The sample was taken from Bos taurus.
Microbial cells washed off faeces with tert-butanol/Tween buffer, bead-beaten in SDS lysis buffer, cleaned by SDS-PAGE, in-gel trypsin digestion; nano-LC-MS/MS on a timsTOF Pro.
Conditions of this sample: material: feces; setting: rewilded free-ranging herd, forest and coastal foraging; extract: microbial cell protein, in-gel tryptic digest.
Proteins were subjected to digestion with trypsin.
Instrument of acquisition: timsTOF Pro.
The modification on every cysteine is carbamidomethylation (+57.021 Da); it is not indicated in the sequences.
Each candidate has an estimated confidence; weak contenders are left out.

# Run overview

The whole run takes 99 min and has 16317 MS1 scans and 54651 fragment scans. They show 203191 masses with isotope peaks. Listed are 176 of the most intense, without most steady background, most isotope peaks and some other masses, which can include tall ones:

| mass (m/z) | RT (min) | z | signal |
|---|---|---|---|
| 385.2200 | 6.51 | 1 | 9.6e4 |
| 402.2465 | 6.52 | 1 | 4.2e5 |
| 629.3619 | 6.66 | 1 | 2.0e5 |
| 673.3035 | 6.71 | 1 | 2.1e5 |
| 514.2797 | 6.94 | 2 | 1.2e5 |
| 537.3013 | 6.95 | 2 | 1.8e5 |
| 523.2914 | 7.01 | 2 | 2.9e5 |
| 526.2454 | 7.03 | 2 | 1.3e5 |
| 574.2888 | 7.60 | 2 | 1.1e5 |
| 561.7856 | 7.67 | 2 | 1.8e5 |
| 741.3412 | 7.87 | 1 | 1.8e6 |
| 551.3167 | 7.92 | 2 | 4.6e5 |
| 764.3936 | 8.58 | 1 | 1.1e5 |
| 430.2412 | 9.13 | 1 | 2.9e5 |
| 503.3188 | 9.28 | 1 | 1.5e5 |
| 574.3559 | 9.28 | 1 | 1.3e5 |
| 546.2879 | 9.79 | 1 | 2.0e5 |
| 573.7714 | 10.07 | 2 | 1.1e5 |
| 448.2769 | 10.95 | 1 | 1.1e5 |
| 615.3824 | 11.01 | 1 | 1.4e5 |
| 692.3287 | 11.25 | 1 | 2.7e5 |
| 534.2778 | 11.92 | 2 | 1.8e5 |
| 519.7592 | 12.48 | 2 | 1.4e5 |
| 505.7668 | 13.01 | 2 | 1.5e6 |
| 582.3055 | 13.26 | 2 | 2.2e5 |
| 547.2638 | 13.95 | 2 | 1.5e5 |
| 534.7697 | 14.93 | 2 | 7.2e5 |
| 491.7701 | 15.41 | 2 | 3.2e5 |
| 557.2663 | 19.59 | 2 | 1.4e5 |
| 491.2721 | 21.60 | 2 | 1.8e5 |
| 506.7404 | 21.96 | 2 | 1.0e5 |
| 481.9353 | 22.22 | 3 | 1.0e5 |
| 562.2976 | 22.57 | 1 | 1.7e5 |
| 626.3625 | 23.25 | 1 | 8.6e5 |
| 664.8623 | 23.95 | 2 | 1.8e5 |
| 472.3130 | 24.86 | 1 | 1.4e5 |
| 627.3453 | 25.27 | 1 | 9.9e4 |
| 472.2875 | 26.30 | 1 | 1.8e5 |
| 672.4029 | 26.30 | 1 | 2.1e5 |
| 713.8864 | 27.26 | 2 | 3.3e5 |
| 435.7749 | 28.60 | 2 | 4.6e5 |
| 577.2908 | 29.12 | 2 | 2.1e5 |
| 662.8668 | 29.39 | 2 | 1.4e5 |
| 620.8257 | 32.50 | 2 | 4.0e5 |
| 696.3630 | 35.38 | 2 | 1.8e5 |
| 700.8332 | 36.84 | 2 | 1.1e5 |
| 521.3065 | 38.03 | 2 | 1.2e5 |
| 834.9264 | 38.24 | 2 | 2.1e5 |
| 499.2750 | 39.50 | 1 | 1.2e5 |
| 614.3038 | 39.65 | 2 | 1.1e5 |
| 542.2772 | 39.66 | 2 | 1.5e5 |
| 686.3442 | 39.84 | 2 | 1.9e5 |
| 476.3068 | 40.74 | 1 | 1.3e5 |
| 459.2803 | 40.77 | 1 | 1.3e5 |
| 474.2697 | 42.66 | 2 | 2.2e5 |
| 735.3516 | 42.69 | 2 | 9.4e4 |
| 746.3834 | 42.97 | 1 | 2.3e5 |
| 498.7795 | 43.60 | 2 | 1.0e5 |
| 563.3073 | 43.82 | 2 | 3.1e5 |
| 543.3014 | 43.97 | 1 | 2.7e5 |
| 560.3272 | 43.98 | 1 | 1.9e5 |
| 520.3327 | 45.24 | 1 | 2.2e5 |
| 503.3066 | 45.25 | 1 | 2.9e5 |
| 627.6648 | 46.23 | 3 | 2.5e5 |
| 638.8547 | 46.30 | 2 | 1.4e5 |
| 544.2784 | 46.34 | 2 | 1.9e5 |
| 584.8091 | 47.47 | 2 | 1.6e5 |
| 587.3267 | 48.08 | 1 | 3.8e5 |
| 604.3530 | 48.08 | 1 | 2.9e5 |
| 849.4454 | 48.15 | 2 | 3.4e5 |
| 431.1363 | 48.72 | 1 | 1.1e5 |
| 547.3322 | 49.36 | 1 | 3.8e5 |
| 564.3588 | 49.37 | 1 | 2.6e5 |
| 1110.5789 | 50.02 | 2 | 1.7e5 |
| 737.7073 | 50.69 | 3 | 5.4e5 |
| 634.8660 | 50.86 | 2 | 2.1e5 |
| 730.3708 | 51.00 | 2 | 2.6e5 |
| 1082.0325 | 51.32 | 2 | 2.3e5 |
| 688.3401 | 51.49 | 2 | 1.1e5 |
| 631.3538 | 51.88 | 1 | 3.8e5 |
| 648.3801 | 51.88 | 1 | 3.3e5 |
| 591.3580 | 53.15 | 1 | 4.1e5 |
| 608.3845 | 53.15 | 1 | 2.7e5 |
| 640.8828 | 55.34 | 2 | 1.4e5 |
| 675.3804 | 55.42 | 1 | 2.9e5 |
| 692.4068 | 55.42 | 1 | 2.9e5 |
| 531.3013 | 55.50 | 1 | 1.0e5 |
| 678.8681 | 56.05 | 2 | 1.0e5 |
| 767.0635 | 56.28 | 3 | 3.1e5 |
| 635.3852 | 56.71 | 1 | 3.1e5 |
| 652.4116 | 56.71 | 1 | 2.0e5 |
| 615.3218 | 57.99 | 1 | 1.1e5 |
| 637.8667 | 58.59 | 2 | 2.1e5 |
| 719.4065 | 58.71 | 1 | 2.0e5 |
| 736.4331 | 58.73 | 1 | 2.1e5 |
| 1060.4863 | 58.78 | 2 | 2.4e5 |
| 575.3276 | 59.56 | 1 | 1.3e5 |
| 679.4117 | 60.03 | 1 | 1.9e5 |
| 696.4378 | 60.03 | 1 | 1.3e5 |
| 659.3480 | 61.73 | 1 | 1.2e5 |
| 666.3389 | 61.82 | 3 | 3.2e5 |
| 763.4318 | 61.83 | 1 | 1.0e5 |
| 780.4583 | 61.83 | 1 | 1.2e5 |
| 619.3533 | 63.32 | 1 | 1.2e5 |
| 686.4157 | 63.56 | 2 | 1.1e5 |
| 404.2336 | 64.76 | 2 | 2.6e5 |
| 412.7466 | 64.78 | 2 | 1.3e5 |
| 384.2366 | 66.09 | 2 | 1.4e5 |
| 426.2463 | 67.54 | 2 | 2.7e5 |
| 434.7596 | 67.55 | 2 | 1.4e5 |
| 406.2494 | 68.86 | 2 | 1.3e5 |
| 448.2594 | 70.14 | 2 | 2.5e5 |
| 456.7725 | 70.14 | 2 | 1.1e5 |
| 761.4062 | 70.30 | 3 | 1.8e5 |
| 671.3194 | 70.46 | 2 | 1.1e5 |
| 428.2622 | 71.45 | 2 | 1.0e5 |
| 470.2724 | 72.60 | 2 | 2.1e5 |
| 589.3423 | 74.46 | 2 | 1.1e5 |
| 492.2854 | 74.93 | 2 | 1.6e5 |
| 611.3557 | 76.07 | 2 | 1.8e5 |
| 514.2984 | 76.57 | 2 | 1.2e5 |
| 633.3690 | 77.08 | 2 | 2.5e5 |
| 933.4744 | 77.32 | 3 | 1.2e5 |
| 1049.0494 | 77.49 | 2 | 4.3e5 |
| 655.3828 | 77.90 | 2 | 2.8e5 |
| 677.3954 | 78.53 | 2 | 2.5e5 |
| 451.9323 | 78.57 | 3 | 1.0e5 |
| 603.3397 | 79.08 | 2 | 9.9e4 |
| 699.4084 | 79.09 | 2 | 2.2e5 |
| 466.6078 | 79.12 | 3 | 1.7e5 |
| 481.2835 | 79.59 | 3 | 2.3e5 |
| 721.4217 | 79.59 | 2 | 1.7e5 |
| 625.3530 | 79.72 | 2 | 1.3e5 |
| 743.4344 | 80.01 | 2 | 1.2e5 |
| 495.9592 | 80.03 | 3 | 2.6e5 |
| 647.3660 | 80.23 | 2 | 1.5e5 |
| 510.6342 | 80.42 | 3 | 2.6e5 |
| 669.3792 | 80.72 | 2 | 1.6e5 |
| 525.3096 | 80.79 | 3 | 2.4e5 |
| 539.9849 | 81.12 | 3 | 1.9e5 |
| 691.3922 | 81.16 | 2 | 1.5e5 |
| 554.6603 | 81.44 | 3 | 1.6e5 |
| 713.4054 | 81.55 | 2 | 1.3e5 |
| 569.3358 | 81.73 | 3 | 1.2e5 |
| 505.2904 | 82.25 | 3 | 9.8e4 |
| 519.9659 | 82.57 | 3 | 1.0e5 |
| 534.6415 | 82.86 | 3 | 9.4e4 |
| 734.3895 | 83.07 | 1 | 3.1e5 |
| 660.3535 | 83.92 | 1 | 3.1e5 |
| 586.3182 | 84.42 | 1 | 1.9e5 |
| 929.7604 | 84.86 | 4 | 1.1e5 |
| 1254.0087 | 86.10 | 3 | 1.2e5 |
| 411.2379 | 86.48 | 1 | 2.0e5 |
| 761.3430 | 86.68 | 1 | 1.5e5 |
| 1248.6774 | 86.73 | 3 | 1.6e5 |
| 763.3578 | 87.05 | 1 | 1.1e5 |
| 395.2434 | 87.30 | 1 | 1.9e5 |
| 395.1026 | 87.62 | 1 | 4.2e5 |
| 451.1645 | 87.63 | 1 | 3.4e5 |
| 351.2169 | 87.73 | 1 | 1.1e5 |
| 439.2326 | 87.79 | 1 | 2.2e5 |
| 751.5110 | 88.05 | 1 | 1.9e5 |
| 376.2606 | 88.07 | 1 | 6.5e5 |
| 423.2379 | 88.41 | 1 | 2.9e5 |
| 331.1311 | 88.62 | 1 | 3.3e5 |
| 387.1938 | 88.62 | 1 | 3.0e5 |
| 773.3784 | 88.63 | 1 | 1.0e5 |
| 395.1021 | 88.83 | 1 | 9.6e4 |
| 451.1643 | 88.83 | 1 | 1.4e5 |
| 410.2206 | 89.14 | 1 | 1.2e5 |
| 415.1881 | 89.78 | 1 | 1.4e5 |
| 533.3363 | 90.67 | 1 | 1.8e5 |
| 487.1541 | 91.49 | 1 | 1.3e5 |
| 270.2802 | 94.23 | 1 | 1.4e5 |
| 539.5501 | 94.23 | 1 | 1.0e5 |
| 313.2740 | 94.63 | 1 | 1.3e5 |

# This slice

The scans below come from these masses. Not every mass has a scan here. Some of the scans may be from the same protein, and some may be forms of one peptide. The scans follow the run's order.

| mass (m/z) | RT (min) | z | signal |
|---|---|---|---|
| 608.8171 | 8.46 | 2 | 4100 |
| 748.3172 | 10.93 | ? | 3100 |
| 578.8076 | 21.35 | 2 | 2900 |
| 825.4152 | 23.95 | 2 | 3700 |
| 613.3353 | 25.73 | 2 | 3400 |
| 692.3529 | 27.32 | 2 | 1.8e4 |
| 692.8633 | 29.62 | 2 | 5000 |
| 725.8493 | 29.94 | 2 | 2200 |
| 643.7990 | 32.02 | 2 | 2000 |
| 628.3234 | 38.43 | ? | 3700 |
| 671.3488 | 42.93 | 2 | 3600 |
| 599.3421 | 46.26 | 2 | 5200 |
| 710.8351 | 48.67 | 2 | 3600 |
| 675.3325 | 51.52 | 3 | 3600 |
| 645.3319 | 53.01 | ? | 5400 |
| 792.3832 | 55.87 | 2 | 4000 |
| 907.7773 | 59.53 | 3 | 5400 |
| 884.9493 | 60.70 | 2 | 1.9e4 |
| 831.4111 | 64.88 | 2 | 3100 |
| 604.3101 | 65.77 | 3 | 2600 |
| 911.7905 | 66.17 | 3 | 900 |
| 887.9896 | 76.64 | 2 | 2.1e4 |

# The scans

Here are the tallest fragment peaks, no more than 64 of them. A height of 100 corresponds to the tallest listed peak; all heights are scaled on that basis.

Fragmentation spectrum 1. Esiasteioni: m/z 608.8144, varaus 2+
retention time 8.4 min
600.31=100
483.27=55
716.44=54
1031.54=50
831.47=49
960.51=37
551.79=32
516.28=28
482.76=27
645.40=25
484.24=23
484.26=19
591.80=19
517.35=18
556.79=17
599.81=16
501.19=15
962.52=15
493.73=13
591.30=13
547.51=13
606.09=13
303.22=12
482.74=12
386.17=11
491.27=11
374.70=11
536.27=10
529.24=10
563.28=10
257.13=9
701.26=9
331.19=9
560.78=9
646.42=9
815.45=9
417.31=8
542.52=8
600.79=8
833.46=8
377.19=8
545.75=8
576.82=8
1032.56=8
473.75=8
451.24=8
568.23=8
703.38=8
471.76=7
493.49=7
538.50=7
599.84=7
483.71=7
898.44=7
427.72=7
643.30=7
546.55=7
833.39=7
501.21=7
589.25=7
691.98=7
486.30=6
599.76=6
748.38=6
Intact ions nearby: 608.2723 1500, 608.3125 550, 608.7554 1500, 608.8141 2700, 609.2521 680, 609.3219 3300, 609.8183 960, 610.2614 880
Sequence: NAAEDAQTLRK, confident, 99%
From: Annexin A4 (ANXA4, P13214)
Fragment matches:
303.22  y2+ +RK
517.35  y4+ +TL
645.40  y5+ +Q
716.44  y6+ +A
831.47  y7+ +D
960.51  y8+ +E
1031.54  y9+ +A
516.28  y9++
551.79  y10++ +A
386.17  b4+
501.19  b5+ +D
471.76  y8-H2O++
599.81  p-H2O++
600.31  p-NH3++

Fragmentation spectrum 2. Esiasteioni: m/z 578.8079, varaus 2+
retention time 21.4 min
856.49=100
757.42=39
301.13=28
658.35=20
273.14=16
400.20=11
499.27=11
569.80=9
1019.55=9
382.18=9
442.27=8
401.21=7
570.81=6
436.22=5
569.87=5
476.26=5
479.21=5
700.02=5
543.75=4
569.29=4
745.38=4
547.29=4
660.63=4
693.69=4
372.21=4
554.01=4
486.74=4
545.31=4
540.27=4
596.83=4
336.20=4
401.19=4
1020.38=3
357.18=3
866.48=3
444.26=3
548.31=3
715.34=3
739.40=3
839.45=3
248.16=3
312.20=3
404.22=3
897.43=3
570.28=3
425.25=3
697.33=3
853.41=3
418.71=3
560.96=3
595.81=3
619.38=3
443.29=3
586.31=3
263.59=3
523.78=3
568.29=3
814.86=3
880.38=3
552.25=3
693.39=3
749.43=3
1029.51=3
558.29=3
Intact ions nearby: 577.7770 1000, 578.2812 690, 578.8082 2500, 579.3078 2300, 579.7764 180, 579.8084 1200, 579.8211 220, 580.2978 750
Sequence: HYVVSEPLGR, confident, 99%
From: Deoxyribonuclease-1 (DNASE1, P00639)
Fragment matches:
442.27  y4+
658.35  y6+ +SE
757.42  y7+ +V
856.49  y8+ +V
1019.55  y9+ +Y
301.13  b2+ +HY
400.20  b3+ +V
499.27  b4+ +V
586.31  b5+ +S
715.34  b6+ +E
425.25  y4-NH3+
739.40  y7-H2O+
839.45  y8-NH3+
382.18  b3-H2O+
568.29  b5-H2O+
697.33  b6-H2O+
273.14  a2+
372.21  a3+
569.80  p-H2O++

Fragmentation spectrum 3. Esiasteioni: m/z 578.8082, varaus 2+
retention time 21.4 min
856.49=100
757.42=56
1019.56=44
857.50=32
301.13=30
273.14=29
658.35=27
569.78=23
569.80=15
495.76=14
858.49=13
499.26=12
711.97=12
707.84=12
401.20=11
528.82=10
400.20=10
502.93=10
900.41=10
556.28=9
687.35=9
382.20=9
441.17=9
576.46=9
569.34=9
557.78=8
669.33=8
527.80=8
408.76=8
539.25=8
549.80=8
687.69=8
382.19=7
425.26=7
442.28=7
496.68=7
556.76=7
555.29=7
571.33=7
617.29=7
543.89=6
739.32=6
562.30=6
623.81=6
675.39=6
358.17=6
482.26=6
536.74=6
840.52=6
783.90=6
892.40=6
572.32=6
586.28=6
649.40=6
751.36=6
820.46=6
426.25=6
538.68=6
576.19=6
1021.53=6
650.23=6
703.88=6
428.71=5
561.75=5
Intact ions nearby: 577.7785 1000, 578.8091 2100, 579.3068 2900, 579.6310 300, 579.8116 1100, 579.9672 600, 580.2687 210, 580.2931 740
Same precursor as scan 2 and at about the same time. Recurring here: scan 2's b2+, b3+, b4+, y4+, y6+, y7+, y8+ and y9+.
Sequence: HYVVSEPLGR, confident, 99%
From: Deoxyribonuclease-1 (DNASE1, P00639)
Fragment matches:
442.28  y4+
571.33  y5+ +E
658.35  y6+ +S
757.42  y7+ +V
856.49  y8+ +V
1019.56  y9+ +Y
301.13  b2+ +HY
400.20  b3+ +V
499.26  b4+ +V
358.17  b6++ +SE
425.26  y4-NH3+
382.19  b3-H2O+
273.14  a2+
569.80  p-H2O++

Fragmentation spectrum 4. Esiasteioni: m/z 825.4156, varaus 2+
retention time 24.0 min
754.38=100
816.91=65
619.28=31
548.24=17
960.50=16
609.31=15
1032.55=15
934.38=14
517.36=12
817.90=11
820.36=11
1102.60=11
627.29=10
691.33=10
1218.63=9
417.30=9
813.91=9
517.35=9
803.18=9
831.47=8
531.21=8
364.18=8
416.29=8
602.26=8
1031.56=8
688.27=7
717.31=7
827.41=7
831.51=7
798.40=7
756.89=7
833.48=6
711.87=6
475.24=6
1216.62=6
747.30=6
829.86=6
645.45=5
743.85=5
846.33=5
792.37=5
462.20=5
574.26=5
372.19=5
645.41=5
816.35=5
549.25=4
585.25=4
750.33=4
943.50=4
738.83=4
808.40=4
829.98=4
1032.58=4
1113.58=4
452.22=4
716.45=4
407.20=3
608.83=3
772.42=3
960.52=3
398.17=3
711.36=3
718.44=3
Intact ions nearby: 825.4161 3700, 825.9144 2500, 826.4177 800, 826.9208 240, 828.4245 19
Compared with scan 1, the neutral mass is about 433.20 Da heavier. Recurring here: scan 1's y4+, y5+, y6+, y7+, y8+ and y9+. Shifted by that mass: scan 1's b5+ to 934.38 (b10+ here).
Sequence: AASGFNAAEDAQTLRK, confident, 99%
From: Annexin A4 (ANXA4, P13214)
Fragment matches:
517.35  y4+
645.41  y5+ +Q
716.45  y6+ +A
831.47  y7+ +D
960.52  y8+ +E
1031.56  y9+ +A
1102.60  y10+ +A
1216.62  y11+ +N
608.83  y11++
754.38  y14++ +SGF
548.24  b6+
619.28  b7+ +A
934.38  b10+ +AED
943.50  y8-NH3+
531.21  b6-NH3+
602.26  b7-NH3+
743.85  b15-NH3++
816.91  p-NH3++

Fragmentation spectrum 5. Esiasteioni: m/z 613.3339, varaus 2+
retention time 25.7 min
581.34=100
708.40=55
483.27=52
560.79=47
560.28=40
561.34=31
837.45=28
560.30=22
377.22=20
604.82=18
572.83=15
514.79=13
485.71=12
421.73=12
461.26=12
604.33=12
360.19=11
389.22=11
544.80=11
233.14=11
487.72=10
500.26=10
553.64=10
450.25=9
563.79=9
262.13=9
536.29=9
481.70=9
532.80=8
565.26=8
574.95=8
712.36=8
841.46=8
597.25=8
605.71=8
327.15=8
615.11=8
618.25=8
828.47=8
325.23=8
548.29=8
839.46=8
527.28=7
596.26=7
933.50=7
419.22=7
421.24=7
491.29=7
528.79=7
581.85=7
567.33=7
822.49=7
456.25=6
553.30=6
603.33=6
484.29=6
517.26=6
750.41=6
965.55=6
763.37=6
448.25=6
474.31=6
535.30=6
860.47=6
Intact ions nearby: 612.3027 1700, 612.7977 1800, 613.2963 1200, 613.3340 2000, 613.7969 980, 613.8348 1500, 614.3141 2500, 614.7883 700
Sequence: M[Oxidation]LKEFLATTR, confident, 99%
From: UDP-glucuronosyltransferase (LOC781988, A6QPD5)
Fragment matches:
377.22  y3+ +TTR
448.25  y4+ +A
561.34  y5+ +L
708.40  y6+ +F
837.45  y7+ +E
419.22  y7++
965.55  y8+ +K
483.27  y8++
389.22  b3+ +M[Oxidation]LK
360.19  y3-NH3+
500.26  b4-H2O+
233.14  a2+
581.34  p-CH4SO++
604.33  p-H2O++
604.82  p-NH3++

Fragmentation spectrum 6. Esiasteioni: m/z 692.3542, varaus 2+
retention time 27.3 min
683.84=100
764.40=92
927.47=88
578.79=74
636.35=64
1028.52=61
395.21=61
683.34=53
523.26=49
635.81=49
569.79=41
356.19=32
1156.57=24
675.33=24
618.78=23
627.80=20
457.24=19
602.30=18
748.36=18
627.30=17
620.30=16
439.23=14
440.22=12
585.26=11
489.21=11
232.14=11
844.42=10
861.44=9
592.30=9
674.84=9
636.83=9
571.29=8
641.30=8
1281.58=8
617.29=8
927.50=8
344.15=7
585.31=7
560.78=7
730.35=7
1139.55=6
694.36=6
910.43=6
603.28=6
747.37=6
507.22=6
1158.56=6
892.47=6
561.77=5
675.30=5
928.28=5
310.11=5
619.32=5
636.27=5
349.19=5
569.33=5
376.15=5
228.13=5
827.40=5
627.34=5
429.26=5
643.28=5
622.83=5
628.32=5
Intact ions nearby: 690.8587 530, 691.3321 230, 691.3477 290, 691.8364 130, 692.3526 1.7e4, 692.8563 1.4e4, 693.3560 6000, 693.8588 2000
Sequence: INQTYQLQYGR, confident, 99%
From: Annexin A4 (ANXA4, P13214)
Fragment matches:
232.14  y2+ +GR
395.21  y3+ +Y
523.26  y4+ +Q
636.35  y5+ +L
764.40  y6+ +Q
927.47  y7+ +Y
1028.52  y8+ +T
1156.57  y9+ +Q
578.79  y9++
635.81  y10++ +N
228.13  b2+ +IN
356.19  b3+ +Q
457.24  b4+ +T
620.30  b5+ +Y
748.36  b6+ +Q
861.44  b7+ +L
619.32  y5-NH3+
747.37  y6-NH3+
910.43  y7-NH3+
1139.55  y9-NH3+
569.79  y9-H2O++
627.30  y10-NH3++
439.23  b4-H2O+
440.22  b4-NH3+
602.30  b5-H2O+
603.28  b5-NH3+
730.35  b6-H2O+
844.42  b7-NH3+
592.30  a5+
683.34  p-H2O++
683.84  p-NH3++
507.22  int. NQTY
627.80  y10-NH3++ iso1

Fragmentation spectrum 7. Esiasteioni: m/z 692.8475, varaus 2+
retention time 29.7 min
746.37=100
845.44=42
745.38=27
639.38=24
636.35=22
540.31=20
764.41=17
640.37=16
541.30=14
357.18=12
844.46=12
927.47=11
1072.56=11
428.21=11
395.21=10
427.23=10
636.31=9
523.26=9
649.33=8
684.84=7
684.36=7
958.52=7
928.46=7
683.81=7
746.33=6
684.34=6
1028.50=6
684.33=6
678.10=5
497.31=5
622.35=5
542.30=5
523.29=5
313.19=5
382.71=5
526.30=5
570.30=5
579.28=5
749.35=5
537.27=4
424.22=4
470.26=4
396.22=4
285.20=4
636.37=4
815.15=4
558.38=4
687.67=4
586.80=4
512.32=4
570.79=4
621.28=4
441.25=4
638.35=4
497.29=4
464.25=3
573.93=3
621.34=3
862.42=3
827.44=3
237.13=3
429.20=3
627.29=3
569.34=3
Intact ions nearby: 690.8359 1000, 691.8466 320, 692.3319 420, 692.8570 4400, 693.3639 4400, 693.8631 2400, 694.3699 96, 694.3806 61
Sequence: INQ[Deamidated]TYQLQYGR, tentative, 50%; or IN[Deamidated]QTYQLQYGR, tentative, 50%
Too few site-determining ions to place the modification firmly.
From: Annexin A4 (ANXA4, P13214)
Fragment matches (best match):
395.21  y3+ +YGR
523.26  y4+ +Q
636.35  y5+ +L
764.41  y6+ +Q
382.71  y6++
927.47  y7+ +Y
464.25  y7++
1028.50  y8+ +T
579.28  y9++ +Q[Deamidated]
636.31  y10++ +N
357.18  b3+ +INQ[Deamidated]
621.28  b5+ +TY
749.35  b6+ +Q
862.42  b7+ +L
627.29  y10-H2O++
684.33  p-NH3++

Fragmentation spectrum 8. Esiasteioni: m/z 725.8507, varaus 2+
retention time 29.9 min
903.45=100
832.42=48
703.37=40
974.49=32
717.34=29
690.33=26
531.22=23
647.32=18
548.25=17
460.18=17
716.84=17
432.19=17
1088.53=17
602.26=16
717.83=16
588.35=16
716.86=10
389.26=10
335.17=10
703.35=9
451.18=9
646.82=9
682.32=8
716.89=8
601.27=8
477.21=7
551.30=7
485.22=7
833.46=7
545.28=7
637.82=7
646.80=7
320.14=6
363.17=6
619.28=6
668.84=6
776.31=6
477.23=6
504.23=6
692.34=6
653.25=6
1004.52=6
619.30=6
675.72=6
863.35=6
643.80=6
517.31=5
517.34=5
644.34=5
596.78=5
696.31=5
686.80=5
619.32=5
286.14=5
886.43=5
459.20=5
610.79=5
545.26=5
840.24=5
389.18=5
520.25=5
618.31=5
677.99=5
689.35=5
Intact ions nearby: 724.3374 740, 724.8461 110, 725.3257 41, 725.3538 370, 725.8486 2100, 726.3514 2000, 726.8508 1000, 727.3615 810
Against scan 4, the neutral mass is about 199.13 Da lighter. Shifted by that mass: that scan's y6+ to 517.31 (y4+ here), y9+ to 832.42 (y7+ here), y10+ to 903.45 (y8+ here).
Sequence: ASGFNAAEDAQTLR, confident, 99%
From: Annexin A4 (ANXA4, P13214)
Fragment matches:
517.31  y4+
588.35  y5+ +A
703.37  y6+ +D
832.42  y7+ +E
903.45  y8+ +A
974.49  y9+ +A
1088.53  y10+ +N
618.31  y11++ +F
646.82  y12++ +G
690.33  y13++ +S
363.17  b4+
477.21  b5+ +N
548.25  b6+ +A
619.28  b7+ +A
863.35  b9+ +ED
886.43  y8-NH3+
637.82  y12-H2O++
459.20  b5-H2O+
460.18  b5-NH3+
531.22  b6-NH3+
601.27  b7-H2O+
602.26  b7-NH3+
335.17  a4+
716.84  p-H2O++
717.34  p-NH3++

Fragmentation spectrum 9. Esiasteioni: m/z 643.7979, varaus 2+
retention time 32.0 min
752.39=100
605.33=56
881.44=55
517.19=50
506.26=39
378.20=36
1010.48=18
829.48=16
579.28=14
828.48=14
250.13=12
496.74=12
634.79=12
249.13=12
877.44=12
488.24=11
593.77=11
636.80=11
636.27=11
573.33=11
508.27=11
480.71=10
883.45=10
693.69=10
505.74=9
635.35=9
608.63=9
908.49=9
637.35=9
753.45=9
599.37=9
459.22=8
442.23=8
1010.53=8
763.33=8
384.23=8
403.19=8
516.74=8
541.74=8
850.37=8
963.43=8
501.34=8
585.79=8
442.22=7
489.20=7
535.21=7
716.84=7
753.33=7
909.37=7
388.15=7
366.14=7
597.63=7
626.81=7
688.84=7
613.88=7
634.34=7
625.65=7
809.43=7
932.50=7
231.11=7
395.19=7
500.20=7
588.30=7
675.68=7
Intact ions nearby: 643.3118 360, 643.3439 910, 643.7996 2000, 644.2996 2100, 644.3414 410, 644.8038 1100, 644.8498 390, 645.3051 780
Sequence: EFEEFVQSSGK, confident, 99%
From: UDP-glucuronosyltransferase (LOC781988, A6QPD5)
Fragment matches:
378.20  y4+
506.26  y5+ +Q
605.33  y6+ +V
752.39  y7+ +F
881.44  y8+ +E
1010.48  y9+ +E
505.74  y9++
579.28  y10++ +F
535.21  b4+
488.24  y5-H2O+
588.30  y6-NH3+
496.74  y9-H2O++
388.15  b3-H2O+
517.19  b4-H2O+
763.33  b6-H2O+
249.13  a2+
634.79  p-H2O++

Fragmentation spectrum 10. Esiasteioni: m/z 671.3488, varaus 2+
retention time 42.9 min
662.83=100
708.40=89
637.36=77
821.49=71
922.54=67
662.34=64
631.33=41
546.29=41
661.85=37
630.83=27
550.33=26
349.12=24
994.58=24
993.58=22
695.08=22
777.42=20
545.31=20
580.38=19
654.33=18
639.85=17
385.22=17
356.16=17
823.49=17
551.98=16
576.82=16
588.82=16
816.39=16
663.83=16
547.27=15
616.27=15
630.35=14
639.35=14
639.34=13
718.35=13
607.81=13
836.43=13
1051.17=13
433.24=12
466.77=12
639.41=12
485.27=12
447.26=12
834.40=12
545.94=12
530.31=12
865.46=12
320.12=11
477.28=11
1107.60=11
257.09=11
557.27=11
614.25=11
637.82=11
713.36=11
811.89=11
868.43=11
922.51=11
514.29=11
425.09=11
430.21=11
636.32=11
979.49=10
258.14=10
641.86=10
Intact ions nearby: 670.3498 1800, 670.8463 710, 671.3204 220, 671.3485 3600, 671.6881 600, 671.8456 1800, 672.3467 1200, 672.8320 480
Sequence: M[Oxidation]SNATLASYIVR, confident, 99%
From: Deoxyribonuclease-1 (DNASE1, P00639)
Fragment matches:
550.33  y4+
637.36  y5+ +S
708.40  y6+ +A
821.49  y7+ +L
922.54  y8+ +T
993.58  y9+ +A
1107.60  y10+ +N
349.12  b3+ +M[Oxidation]SN
545.31  y10-H2O++
588.82  y11-H2O++
356.16  b4-CH4SO+
616.27  b6-H2O+
662.34  p-H2O++
662.83  p-NH3++

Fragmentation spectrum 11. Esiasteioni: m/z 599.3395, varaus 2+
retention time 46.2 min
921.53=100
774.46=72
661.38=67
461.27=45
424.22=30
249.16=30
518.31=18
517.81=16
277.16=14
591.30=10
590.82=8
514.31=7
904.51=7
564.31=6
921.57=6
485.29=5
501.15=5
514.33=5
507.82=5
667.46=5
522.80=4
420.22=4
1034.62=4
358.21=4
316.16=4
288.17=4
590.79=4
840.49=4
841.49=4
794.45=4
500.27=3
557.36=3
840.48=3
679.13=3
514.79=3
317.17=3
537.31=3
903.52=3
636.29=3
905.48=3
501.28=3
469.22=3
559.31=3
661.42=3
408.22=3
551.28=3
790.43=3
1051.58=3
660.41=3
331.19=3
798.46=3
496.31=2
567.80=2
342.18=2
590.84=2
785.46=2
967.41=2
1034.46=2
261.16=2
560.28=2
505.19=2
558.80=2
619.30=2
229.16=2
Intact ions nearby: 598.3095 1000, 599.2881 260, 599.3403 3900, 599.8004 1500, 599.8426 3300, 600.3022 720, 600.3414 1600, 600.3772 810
Sequence: YLFLFRPNK, confident, 99%
From: Deoxyribonuclease-1 (DNASE1, P00639)
Fragment matches:
261.16  y2+ +NK
358.21  y3+ +P
514.31  y4+ +R
661.38  y5+ +F
331.19  y5++
774.46  y6+ +L
921.53  y7+ +F
461.27  y7++
1034.62  y8+ +L
517.81  y8++
277.16  b2+ +YL
424.22  b3+ +F
537.31  b4+ +L
840.48  b6+ +FR
1051.58  b8+ +PN
904.51  y7-NH3+
249.16  a2+
590.82  p-NH3++
518.31  y8++ iso1

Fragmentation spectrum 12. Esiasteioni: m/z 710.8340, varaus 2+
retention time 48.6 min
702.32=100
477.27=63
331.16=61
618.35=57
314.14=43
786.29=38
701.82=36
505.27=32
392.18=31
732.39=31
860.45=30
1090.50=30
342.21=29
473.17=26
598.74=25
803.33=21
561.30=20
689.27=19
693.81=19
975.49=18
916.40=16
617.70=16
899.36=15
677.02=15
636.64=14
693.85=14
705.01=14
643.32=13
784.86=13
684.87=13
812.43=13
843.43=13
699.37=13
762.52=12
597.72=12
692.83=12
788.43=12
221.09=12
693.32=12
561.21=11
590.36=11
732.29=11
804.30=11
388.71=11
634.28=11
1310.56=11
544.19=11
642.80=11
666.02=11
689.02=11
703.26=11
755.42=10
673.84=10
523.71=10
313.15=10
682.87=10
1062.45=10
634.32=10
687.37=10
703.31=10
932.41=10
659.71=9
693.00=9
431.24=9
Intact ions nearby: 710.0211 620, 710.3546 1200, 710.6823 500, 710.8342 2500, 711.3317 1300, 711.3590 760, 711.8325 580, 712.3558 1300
Sequence: LLDYLNQDDPNT, confident, 99%
From: Deoxyribonuclease-1 (DNASE1, P00639)
Fragment matches:
331.16  y3+ +PNT
561.21  y5+ +DD
689.27  y6+ +Q
803.33  y7+ +N
916.40  y8+ +L
342.21  b3+ +LLD
505.27  b4+ +Y
618.35  b5+ +L
732.39  b6+ +N
860.45  b7+ +Q
975.49  b8+ +D
1090.50  b9+ +D
313.15  y3-H2O+
314.14  y3-NH3+
544.19  y5-NH3+
786.29  y7-NH3+
899.36  y8-NH3+
1062.45  y9-NH3+
843.43  b7-NH3+
477.27  a4+
701.82  p-H2O++
702.32  p-NH3++
392.18  int. LDY

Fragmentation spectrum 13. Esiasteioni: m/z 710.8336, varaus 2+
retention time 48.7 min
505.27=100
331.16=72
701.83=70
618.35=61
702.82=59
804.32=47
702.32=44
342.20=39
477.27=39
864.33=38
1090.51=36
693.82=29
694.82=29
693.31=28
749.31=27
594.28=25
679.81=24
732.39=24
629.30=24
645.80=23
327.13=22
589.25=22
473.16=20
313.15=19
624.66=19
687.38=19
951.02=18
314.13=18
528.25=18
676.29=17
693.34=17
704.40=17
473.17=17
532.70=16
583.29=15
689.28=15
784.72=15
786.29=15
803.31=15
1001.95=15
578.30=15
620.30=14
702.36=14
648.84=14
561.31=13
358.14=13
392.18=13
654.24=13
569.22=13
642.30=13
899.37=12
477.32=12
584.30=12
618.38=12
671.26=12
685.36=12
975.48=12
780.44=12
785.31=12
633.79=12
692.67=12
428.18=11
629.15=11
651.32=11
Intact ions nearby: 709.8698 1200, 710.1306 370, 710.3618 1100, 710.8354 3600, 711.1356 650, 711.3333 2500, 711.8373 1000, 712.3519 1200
Same precursor as scan 12 and at about the same time. Recurring here: that scan's b4+, b5+, b6+, b8+, b9+, y3+, y6+ and y7+.
Sequence: LLDYLNQDDPNT, confident, 99%
From: Deoxyribonuclease-1 (DNASE1, P00639)
Fragment matches:
331.16  y3+ +PNT
689.28  y6+ +QDD
803.31  y7+ +N
342.20  b3+ +LLD
505.27  b4+ +Y
618.35  b5+ +L
732.39  b6+ +N
975.48  b8+ +QD
1090.51  b9+ +D
313.15  y3-H2O+
314.13  y3-NH3+
428.18  y4-H2O+
671.26  y6-H2O+
785.31  y7-H2O+
786.29  y7-NH3+
899.37  y8-NH3+
477.27  a4+
704.40  a6+
701.83  p-H2O++
702.32  p-NH3++
358.14  int. NQD
392.18  int. LDY
473.16  int. NQDD
702.82  p-NH3++ iso1

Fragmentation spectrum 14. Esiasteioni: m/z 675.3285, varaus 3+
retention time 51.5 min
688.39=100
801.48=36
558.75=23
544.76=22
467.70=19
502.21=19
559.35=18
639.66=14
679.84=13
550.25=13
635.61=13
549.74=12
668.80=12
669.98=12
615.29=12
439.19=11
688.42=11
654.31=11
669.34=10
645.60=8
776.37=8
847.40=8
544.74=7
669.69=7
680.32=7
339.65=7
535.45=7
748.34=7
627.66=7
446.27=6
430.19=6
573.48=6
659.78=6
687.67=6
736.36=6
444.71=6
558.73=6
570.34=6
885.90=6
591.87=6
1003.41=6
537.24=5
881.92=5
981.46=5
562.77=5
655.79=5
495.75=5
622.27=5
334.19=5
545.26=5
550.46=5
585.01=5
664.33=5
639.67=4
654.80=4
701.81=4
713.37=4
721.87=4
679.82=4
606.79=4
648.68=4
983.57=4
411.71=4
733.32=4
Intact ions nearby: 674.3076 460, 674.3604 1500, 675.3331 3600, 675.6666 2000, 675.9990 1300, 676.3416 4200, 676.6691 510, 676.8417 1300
Sequence: AM[Dioxidation]KGAGTDEGCLIEILASR, doubtful, 30%; or another sequence or form, leaning, 70%
From: Annexin A4 (ANXA4, P13214), if the peptide is right
Fragment matches:
446.27  y4+
559.35  y5+ +I
688.39  y6+ +E
801.48  y7+ +I
668.80  b13++
733.32  b14++ +E
881.92  b17++ +ILA
679.84  y12-NH3++
659.78  b13-H2O++

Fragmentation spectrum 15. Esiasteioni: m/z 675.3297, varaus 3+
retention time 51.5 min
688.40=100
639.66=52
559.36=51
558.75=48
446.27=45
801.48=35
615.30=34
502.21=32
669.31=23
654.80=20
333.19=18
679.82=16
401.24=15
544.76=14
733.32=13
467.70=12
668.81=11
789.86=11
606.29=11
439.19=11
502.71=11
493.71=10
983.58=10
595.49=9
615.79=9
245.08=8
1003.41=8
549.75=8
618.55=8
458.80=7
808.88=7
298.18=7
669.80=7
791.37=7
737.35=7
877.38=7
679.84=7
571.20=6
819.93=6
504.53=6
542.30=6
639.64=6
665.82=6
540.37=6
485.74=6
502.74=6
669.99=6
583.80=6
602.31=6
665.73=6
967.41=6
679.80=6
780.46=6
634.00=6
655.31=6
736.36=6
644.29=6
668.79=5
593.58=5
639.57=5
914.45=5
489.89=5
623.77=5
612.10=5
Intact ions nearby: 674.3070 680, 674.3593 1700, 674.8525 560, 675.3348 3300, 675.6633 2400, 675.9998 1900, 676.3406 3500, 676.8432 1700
Sequence: AM[Dioxidation]KGAGTDEGCLIEILASR, doubtful, 30%; or another sequence or form, leaning, 70%
From: Annexin A4 (ANXA4, P13214), if the peptide is right
Fragment matches:
333.19  y3+ +ASR
446.27  y4+ +L
559.36  y5+ +I
688.40  y6+ +E
801.48  y7+ +I
401.24  y7++
733.32  b14++
789.86  b15++ +I
679.84  y12-NH3++

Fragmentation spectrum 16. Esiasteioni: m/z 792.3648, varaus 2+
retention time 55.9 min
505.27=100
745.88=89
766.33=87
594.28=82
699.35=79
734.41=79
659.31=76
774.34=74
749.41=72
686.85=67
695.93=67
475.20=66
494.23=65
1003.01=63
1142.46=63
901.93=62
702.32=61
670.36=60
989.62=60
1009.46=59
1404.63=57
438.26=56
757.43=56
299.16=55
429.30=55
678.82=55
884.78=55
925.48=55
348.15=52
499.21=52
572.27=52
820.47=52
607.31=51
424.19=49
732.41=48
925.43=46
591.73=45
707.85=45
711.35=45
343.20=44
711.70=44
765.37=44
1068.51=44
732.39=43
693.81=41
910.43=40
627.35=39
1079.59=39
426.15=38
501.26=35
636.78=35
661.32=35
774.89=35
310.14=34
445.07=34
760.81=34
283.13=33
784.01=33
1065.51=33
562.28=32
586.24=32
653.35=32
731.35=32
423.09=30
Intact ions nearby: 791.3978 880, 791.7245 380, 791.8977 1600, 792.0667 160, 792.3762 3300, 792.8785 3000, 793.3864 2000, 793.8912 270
Relative to scan 12, this peptide measures about 163.06 Da heavier. Shared peaks include that scan's b4+ and b6+. Moved by the same mass: scan 12's y3+ to 494.23 (y4+ here).
Sequence: LLDYLNQDDPNTY, leaning, 70%; or another sequence or form, doubtful, 30%
From: Deoxyribonuclease-1 (DNASE1, P00639), if the peptide is right
Fragment matches:
283.13  y2+ +TY
494.23  y4+ +PN
505.27  b4+
732.39  b6+ +LN

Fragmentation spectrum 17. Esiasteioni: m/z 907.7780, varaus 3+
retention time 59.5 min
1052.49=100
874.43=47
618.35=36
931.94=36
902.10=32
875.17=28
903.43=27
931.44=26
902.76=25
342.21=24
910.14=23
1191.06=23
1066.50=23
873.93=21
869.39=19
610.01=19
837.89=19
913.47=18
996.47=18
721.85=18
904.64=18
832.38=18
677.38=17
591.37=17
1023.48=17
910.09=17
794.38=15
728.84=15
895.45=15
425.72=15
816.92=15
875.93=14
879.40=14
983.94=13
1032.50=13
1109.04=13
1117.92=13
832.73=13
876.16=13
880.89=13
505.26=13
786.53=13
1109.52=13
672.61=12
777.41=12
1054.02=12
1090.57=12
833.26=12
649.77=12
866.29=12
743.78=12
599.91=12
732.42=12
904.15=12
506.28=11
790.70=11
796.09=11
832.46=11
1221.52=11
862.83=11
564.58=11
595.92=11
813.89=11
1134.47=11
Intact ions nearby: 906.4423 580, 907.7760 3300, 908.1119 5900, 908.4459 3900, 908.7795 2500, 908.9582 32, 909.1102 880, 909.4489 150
Relative to scan 12, this peptide measures about 1300.66 Da heavier. The peaks in common include that scan's b3+, b4+ and b5+.
Sequence: LLDYLNQDDPNTYHYVVSEPLGR, fairly confident, 90%
From: Deoxyribonuclease-1 (DNASE1, P00639)
Fragment matches:
873.93  y15++
931.44  y16++ +D
1052.49  y18++ +NQ
1109.04  y19++ +L
342.21  b3+ +LLD
505.26  b4+ +Y
618.35  b5+ +L
1032.50  b17++
1023.48  b17-H2O++
902.10  p-NH3+++
931.94  y16++ iso1

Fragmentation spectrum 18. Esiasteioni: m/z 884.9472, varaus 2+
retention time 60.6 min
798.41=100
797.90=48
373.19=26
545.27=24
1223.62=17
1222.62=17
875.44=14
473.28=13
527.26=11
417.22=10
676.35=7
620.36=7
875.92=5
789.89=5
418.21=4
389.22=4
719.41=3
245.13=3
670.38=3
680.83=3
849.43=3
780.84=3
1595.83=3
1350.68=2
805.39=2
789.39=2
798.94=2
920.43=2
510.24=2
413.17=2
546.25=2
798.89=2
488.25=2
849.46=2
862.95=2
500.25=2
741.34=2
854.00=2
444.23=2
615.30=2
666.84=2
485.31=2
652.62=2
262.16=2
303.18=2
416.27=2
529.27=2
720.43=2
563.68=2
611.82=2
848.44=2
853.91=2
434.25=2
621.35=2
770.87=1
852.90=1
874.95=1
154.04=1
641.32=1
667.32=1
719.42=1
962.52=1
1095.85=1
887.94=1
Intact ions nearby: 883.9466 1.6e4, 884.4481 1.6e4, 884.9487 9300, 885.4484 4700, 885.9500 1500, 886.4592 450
Sequence: none found

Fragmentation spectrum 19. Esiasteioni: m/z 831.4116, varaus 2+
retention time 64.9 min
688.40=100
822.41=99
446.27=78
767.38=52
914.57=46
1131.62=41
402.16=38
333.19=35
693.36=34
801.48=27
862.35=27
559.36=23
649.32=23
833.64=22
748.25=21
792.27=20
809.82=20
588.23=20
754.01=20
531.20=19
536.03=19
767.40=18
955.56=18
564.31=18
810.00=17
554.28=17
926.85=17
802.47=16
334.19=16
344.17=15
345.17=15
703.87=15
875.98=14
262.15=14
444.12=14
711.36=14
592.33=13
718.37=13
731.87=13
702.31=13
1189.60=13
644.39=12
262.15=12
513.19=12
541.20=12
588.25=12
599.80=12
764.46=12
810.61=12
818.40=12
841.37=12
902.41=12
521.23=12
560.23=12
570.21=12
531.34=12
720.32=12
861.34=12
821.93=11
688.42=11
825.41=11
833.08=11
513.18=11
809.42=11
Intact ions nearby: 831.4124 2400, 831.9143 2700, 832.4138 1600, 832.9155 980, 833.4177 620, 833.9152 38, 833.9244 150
Sequence: GAGTDEGCLIEILASR, confident, 99%
From: Annexin A4 (ANXA4, P13214)
Fragment matches:
262.15  y2+ +SR
333.19  y3+ +A
446.27  y4+ +L
559.36  y5+ +I
688.40  y6+ +E
801.48  y7+ +I
914.57  y8+ +L
1131.62  y10+ +GC
767.38  y14++
402.16  b5+
531.20  b6+ +E
588.23  b7+ +G
748.25  b8+ +C
861.34  b9+ +L
513.19  b6-H2O+
570.21  b7-H2O+
822.41  p-H2O++

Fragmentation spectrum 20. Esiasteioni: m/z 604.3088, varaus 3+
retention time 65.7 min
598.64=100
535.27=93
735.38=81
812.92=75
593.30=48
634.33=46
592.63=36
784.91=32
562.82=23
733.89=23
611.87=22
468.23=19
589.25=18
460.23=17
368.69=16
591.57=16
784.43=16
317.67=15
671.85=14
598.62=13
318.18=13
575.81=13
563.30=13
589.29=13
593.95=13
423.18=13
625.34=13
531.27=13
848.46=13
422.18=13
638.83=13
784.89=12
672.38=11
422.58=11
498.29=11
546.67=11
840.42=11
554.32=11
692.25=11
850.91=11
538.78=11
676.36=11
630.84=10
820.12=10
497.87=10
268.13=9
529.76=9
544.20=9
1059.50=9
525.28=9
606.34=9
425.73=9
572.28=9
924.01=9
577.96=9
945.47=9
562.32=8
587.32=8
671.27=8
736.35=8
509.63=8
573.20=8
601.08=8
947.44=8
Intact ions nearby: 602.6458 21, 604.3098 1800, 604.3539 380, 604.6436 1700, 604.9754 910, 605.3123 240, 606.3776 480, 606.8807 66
Sequence: WGTDEVKFLTVLCSR, confident, 99%
From: Annexin A4 (ANXA4, P13214)
Fragment matches:
422.18  y3+ +CSR
535.27  y4+ +L
268.13  y4++
634.33  y5+ +V
317.67  y5++
735.38  y6+ +T
848.46  y7+ +L
562.32  y9++ +KF
733.89  y12++ +DEV
812.92  y14++ +GT
538.78  b9++
589.29  b10++ +T
638.83  b11++ +V
1059.50  b9-NH3+
529.76  b9-H2O++
598.64  p-NH3+++

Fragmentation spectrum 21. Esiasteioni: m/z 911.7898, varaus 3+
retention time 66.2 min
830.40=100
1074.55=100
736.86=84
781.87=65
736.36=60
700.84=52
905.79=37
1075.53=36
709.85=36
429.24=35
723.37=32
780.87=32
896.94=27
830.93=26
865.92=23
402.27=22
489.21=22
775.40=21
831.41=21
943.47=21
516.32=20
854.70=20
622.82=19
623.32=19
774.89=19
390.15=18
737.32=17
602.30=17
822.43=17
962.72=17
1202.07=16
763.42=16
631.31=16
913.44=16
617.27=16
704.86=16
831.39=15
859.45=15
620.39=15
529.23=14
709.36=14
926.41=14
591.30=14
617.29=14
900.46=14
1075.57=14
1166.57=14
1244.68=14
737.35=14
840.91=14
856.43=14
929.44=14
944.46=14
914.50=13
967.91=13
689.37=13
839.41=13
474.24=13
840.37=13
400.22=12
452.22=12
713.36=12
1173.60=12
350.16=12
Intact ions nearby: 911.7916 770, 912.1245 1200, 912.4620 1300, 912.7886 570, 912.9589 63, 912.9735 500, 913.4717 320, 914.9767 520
Sequence: AMKGAGTDEGCLIEILASRTP[Oxidation]EEIR, doubtful, 30%; or another sequence or form, leaning, 70%
From: Annexin A4 (ANXA4, P13214), if the peptide is right
Fragment matches:
1074.55  y9+
1202.07  y22++
617.29  b7+
830.40  b16++
865.92  b17++ +A
400.22  y3-NH3+
763.42  y13-NH3++
905.79  p-H2O+++

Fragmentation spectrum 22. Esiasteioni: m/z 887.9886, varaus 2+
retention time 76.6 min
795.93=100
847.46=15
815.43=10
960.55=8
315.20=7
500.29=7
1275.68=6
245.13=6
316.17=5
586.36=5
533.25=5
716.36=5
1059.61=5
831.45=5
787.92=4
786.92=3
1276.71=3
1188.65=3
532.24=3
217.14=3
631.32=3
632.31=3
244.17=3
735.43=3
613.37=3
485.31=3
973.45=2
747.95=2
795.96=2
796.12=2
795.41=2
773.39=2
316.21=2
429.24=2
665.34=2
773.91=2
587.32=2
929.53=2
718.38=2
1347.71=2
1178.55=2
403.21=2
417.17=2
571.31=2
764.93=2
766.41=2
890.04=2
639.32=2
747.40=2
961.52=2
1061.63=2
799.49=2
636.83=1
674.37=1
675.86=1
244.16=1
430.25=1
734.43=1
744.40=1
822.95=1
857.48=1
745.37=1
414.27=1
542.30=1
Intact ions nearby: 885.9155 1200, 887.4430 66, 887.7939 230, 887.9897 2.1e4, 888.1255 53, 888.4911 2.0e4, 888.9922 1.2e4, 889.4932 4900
Sequence: not identified

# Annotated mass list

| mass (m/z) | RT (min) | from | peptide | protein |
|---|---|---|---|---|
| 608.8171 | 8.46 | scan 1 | NAAEDAQTLRK | ANXA4 |
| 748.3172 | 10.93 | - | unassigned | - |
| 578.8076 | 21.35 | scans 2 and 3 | HYVVSEPLGR | DNASE1 |
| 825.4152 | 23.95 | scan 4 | AASGFNAAEDAQTLRK | ANXA4 |
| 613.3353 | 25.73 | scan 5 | M[Oxidation]LKEFLATTR | UDP-glucuronosyltransferase (A6QPD5) |
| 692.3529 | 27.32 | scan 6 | INQTYQLQYGR | ANXA4 |
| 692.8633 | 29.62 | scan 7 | INQ[Deamidated]TYQLQYGR (site uncertain) | ANXA4 |
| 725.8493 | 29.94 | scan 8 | ASGFNAAEDAQTLR | ANXA4 |
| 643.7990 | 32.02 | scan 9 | EFEEFVQSSGK | UDP-glucuronosyltransferase (A6QPD5) |
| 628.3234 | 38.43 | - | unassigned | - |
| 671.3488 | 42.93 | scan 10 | M[Oxidation]SNATLASYIVR | DNASE1 |
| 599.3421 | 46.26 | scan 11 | YLFLFRPNK | DNASE1 |
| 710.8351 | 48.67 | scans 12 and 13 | LLDYLNQDDPNT | DNASE1 |
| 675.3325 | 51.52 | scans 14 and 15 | AM[Dioxidation]KGAGTDEGCLIEILASR (only a guess) | ANXA4, if the peptide is right |
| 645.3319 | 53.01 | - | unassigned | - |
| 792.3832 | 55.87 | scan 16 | LLDYLNQDDPNTY (uncertain) | DNASE1, if the peptide is right |
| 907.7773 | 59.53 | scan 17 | LLDYLNQDDPNTYHYVVSEPLGR | DNASE1 |
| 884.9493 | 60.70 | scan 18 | unassigned | - |
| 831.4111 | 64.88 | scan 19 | GAGTDEGCLIEILASR | ANXA4 |
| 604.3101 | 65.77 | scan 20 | WGTDEVKFLTVLCSR | ANXA4 |
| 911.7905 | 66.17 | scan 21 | AMKGAGTDEGCLIEILASRTP[Oxidation]EEIR (only a guess) | ANXA4, if the peptide is right |
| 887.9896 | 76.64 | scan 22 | unassigned | - |

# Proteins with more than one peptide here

- Scans 1, 4, 6, 7, 8, 19 and 20: 6 peptides of Annexin A4 (ANXA4, P13214). These scans cover residues 10-25, 101-116, 124-134 and 186-200 of its 319 residues. Scans 14, 15 and 21 may belong here too.
- Scans 2, 3, 10, 11, 12, 13 and 17: 5 peptides of Deoxyribonuclease-1 (DNASE1, P00639). These scans cover residues 38-49, 73-95 and 102-110 of its 282 residues. Scan 16 may belong here too.
- Scans 5 and 9: 2 peptides of UDP-glucuronosyltransferase (LOC781988, A6QPD5). These scans cover residues 115-124 and 291-301 of its 529 residues.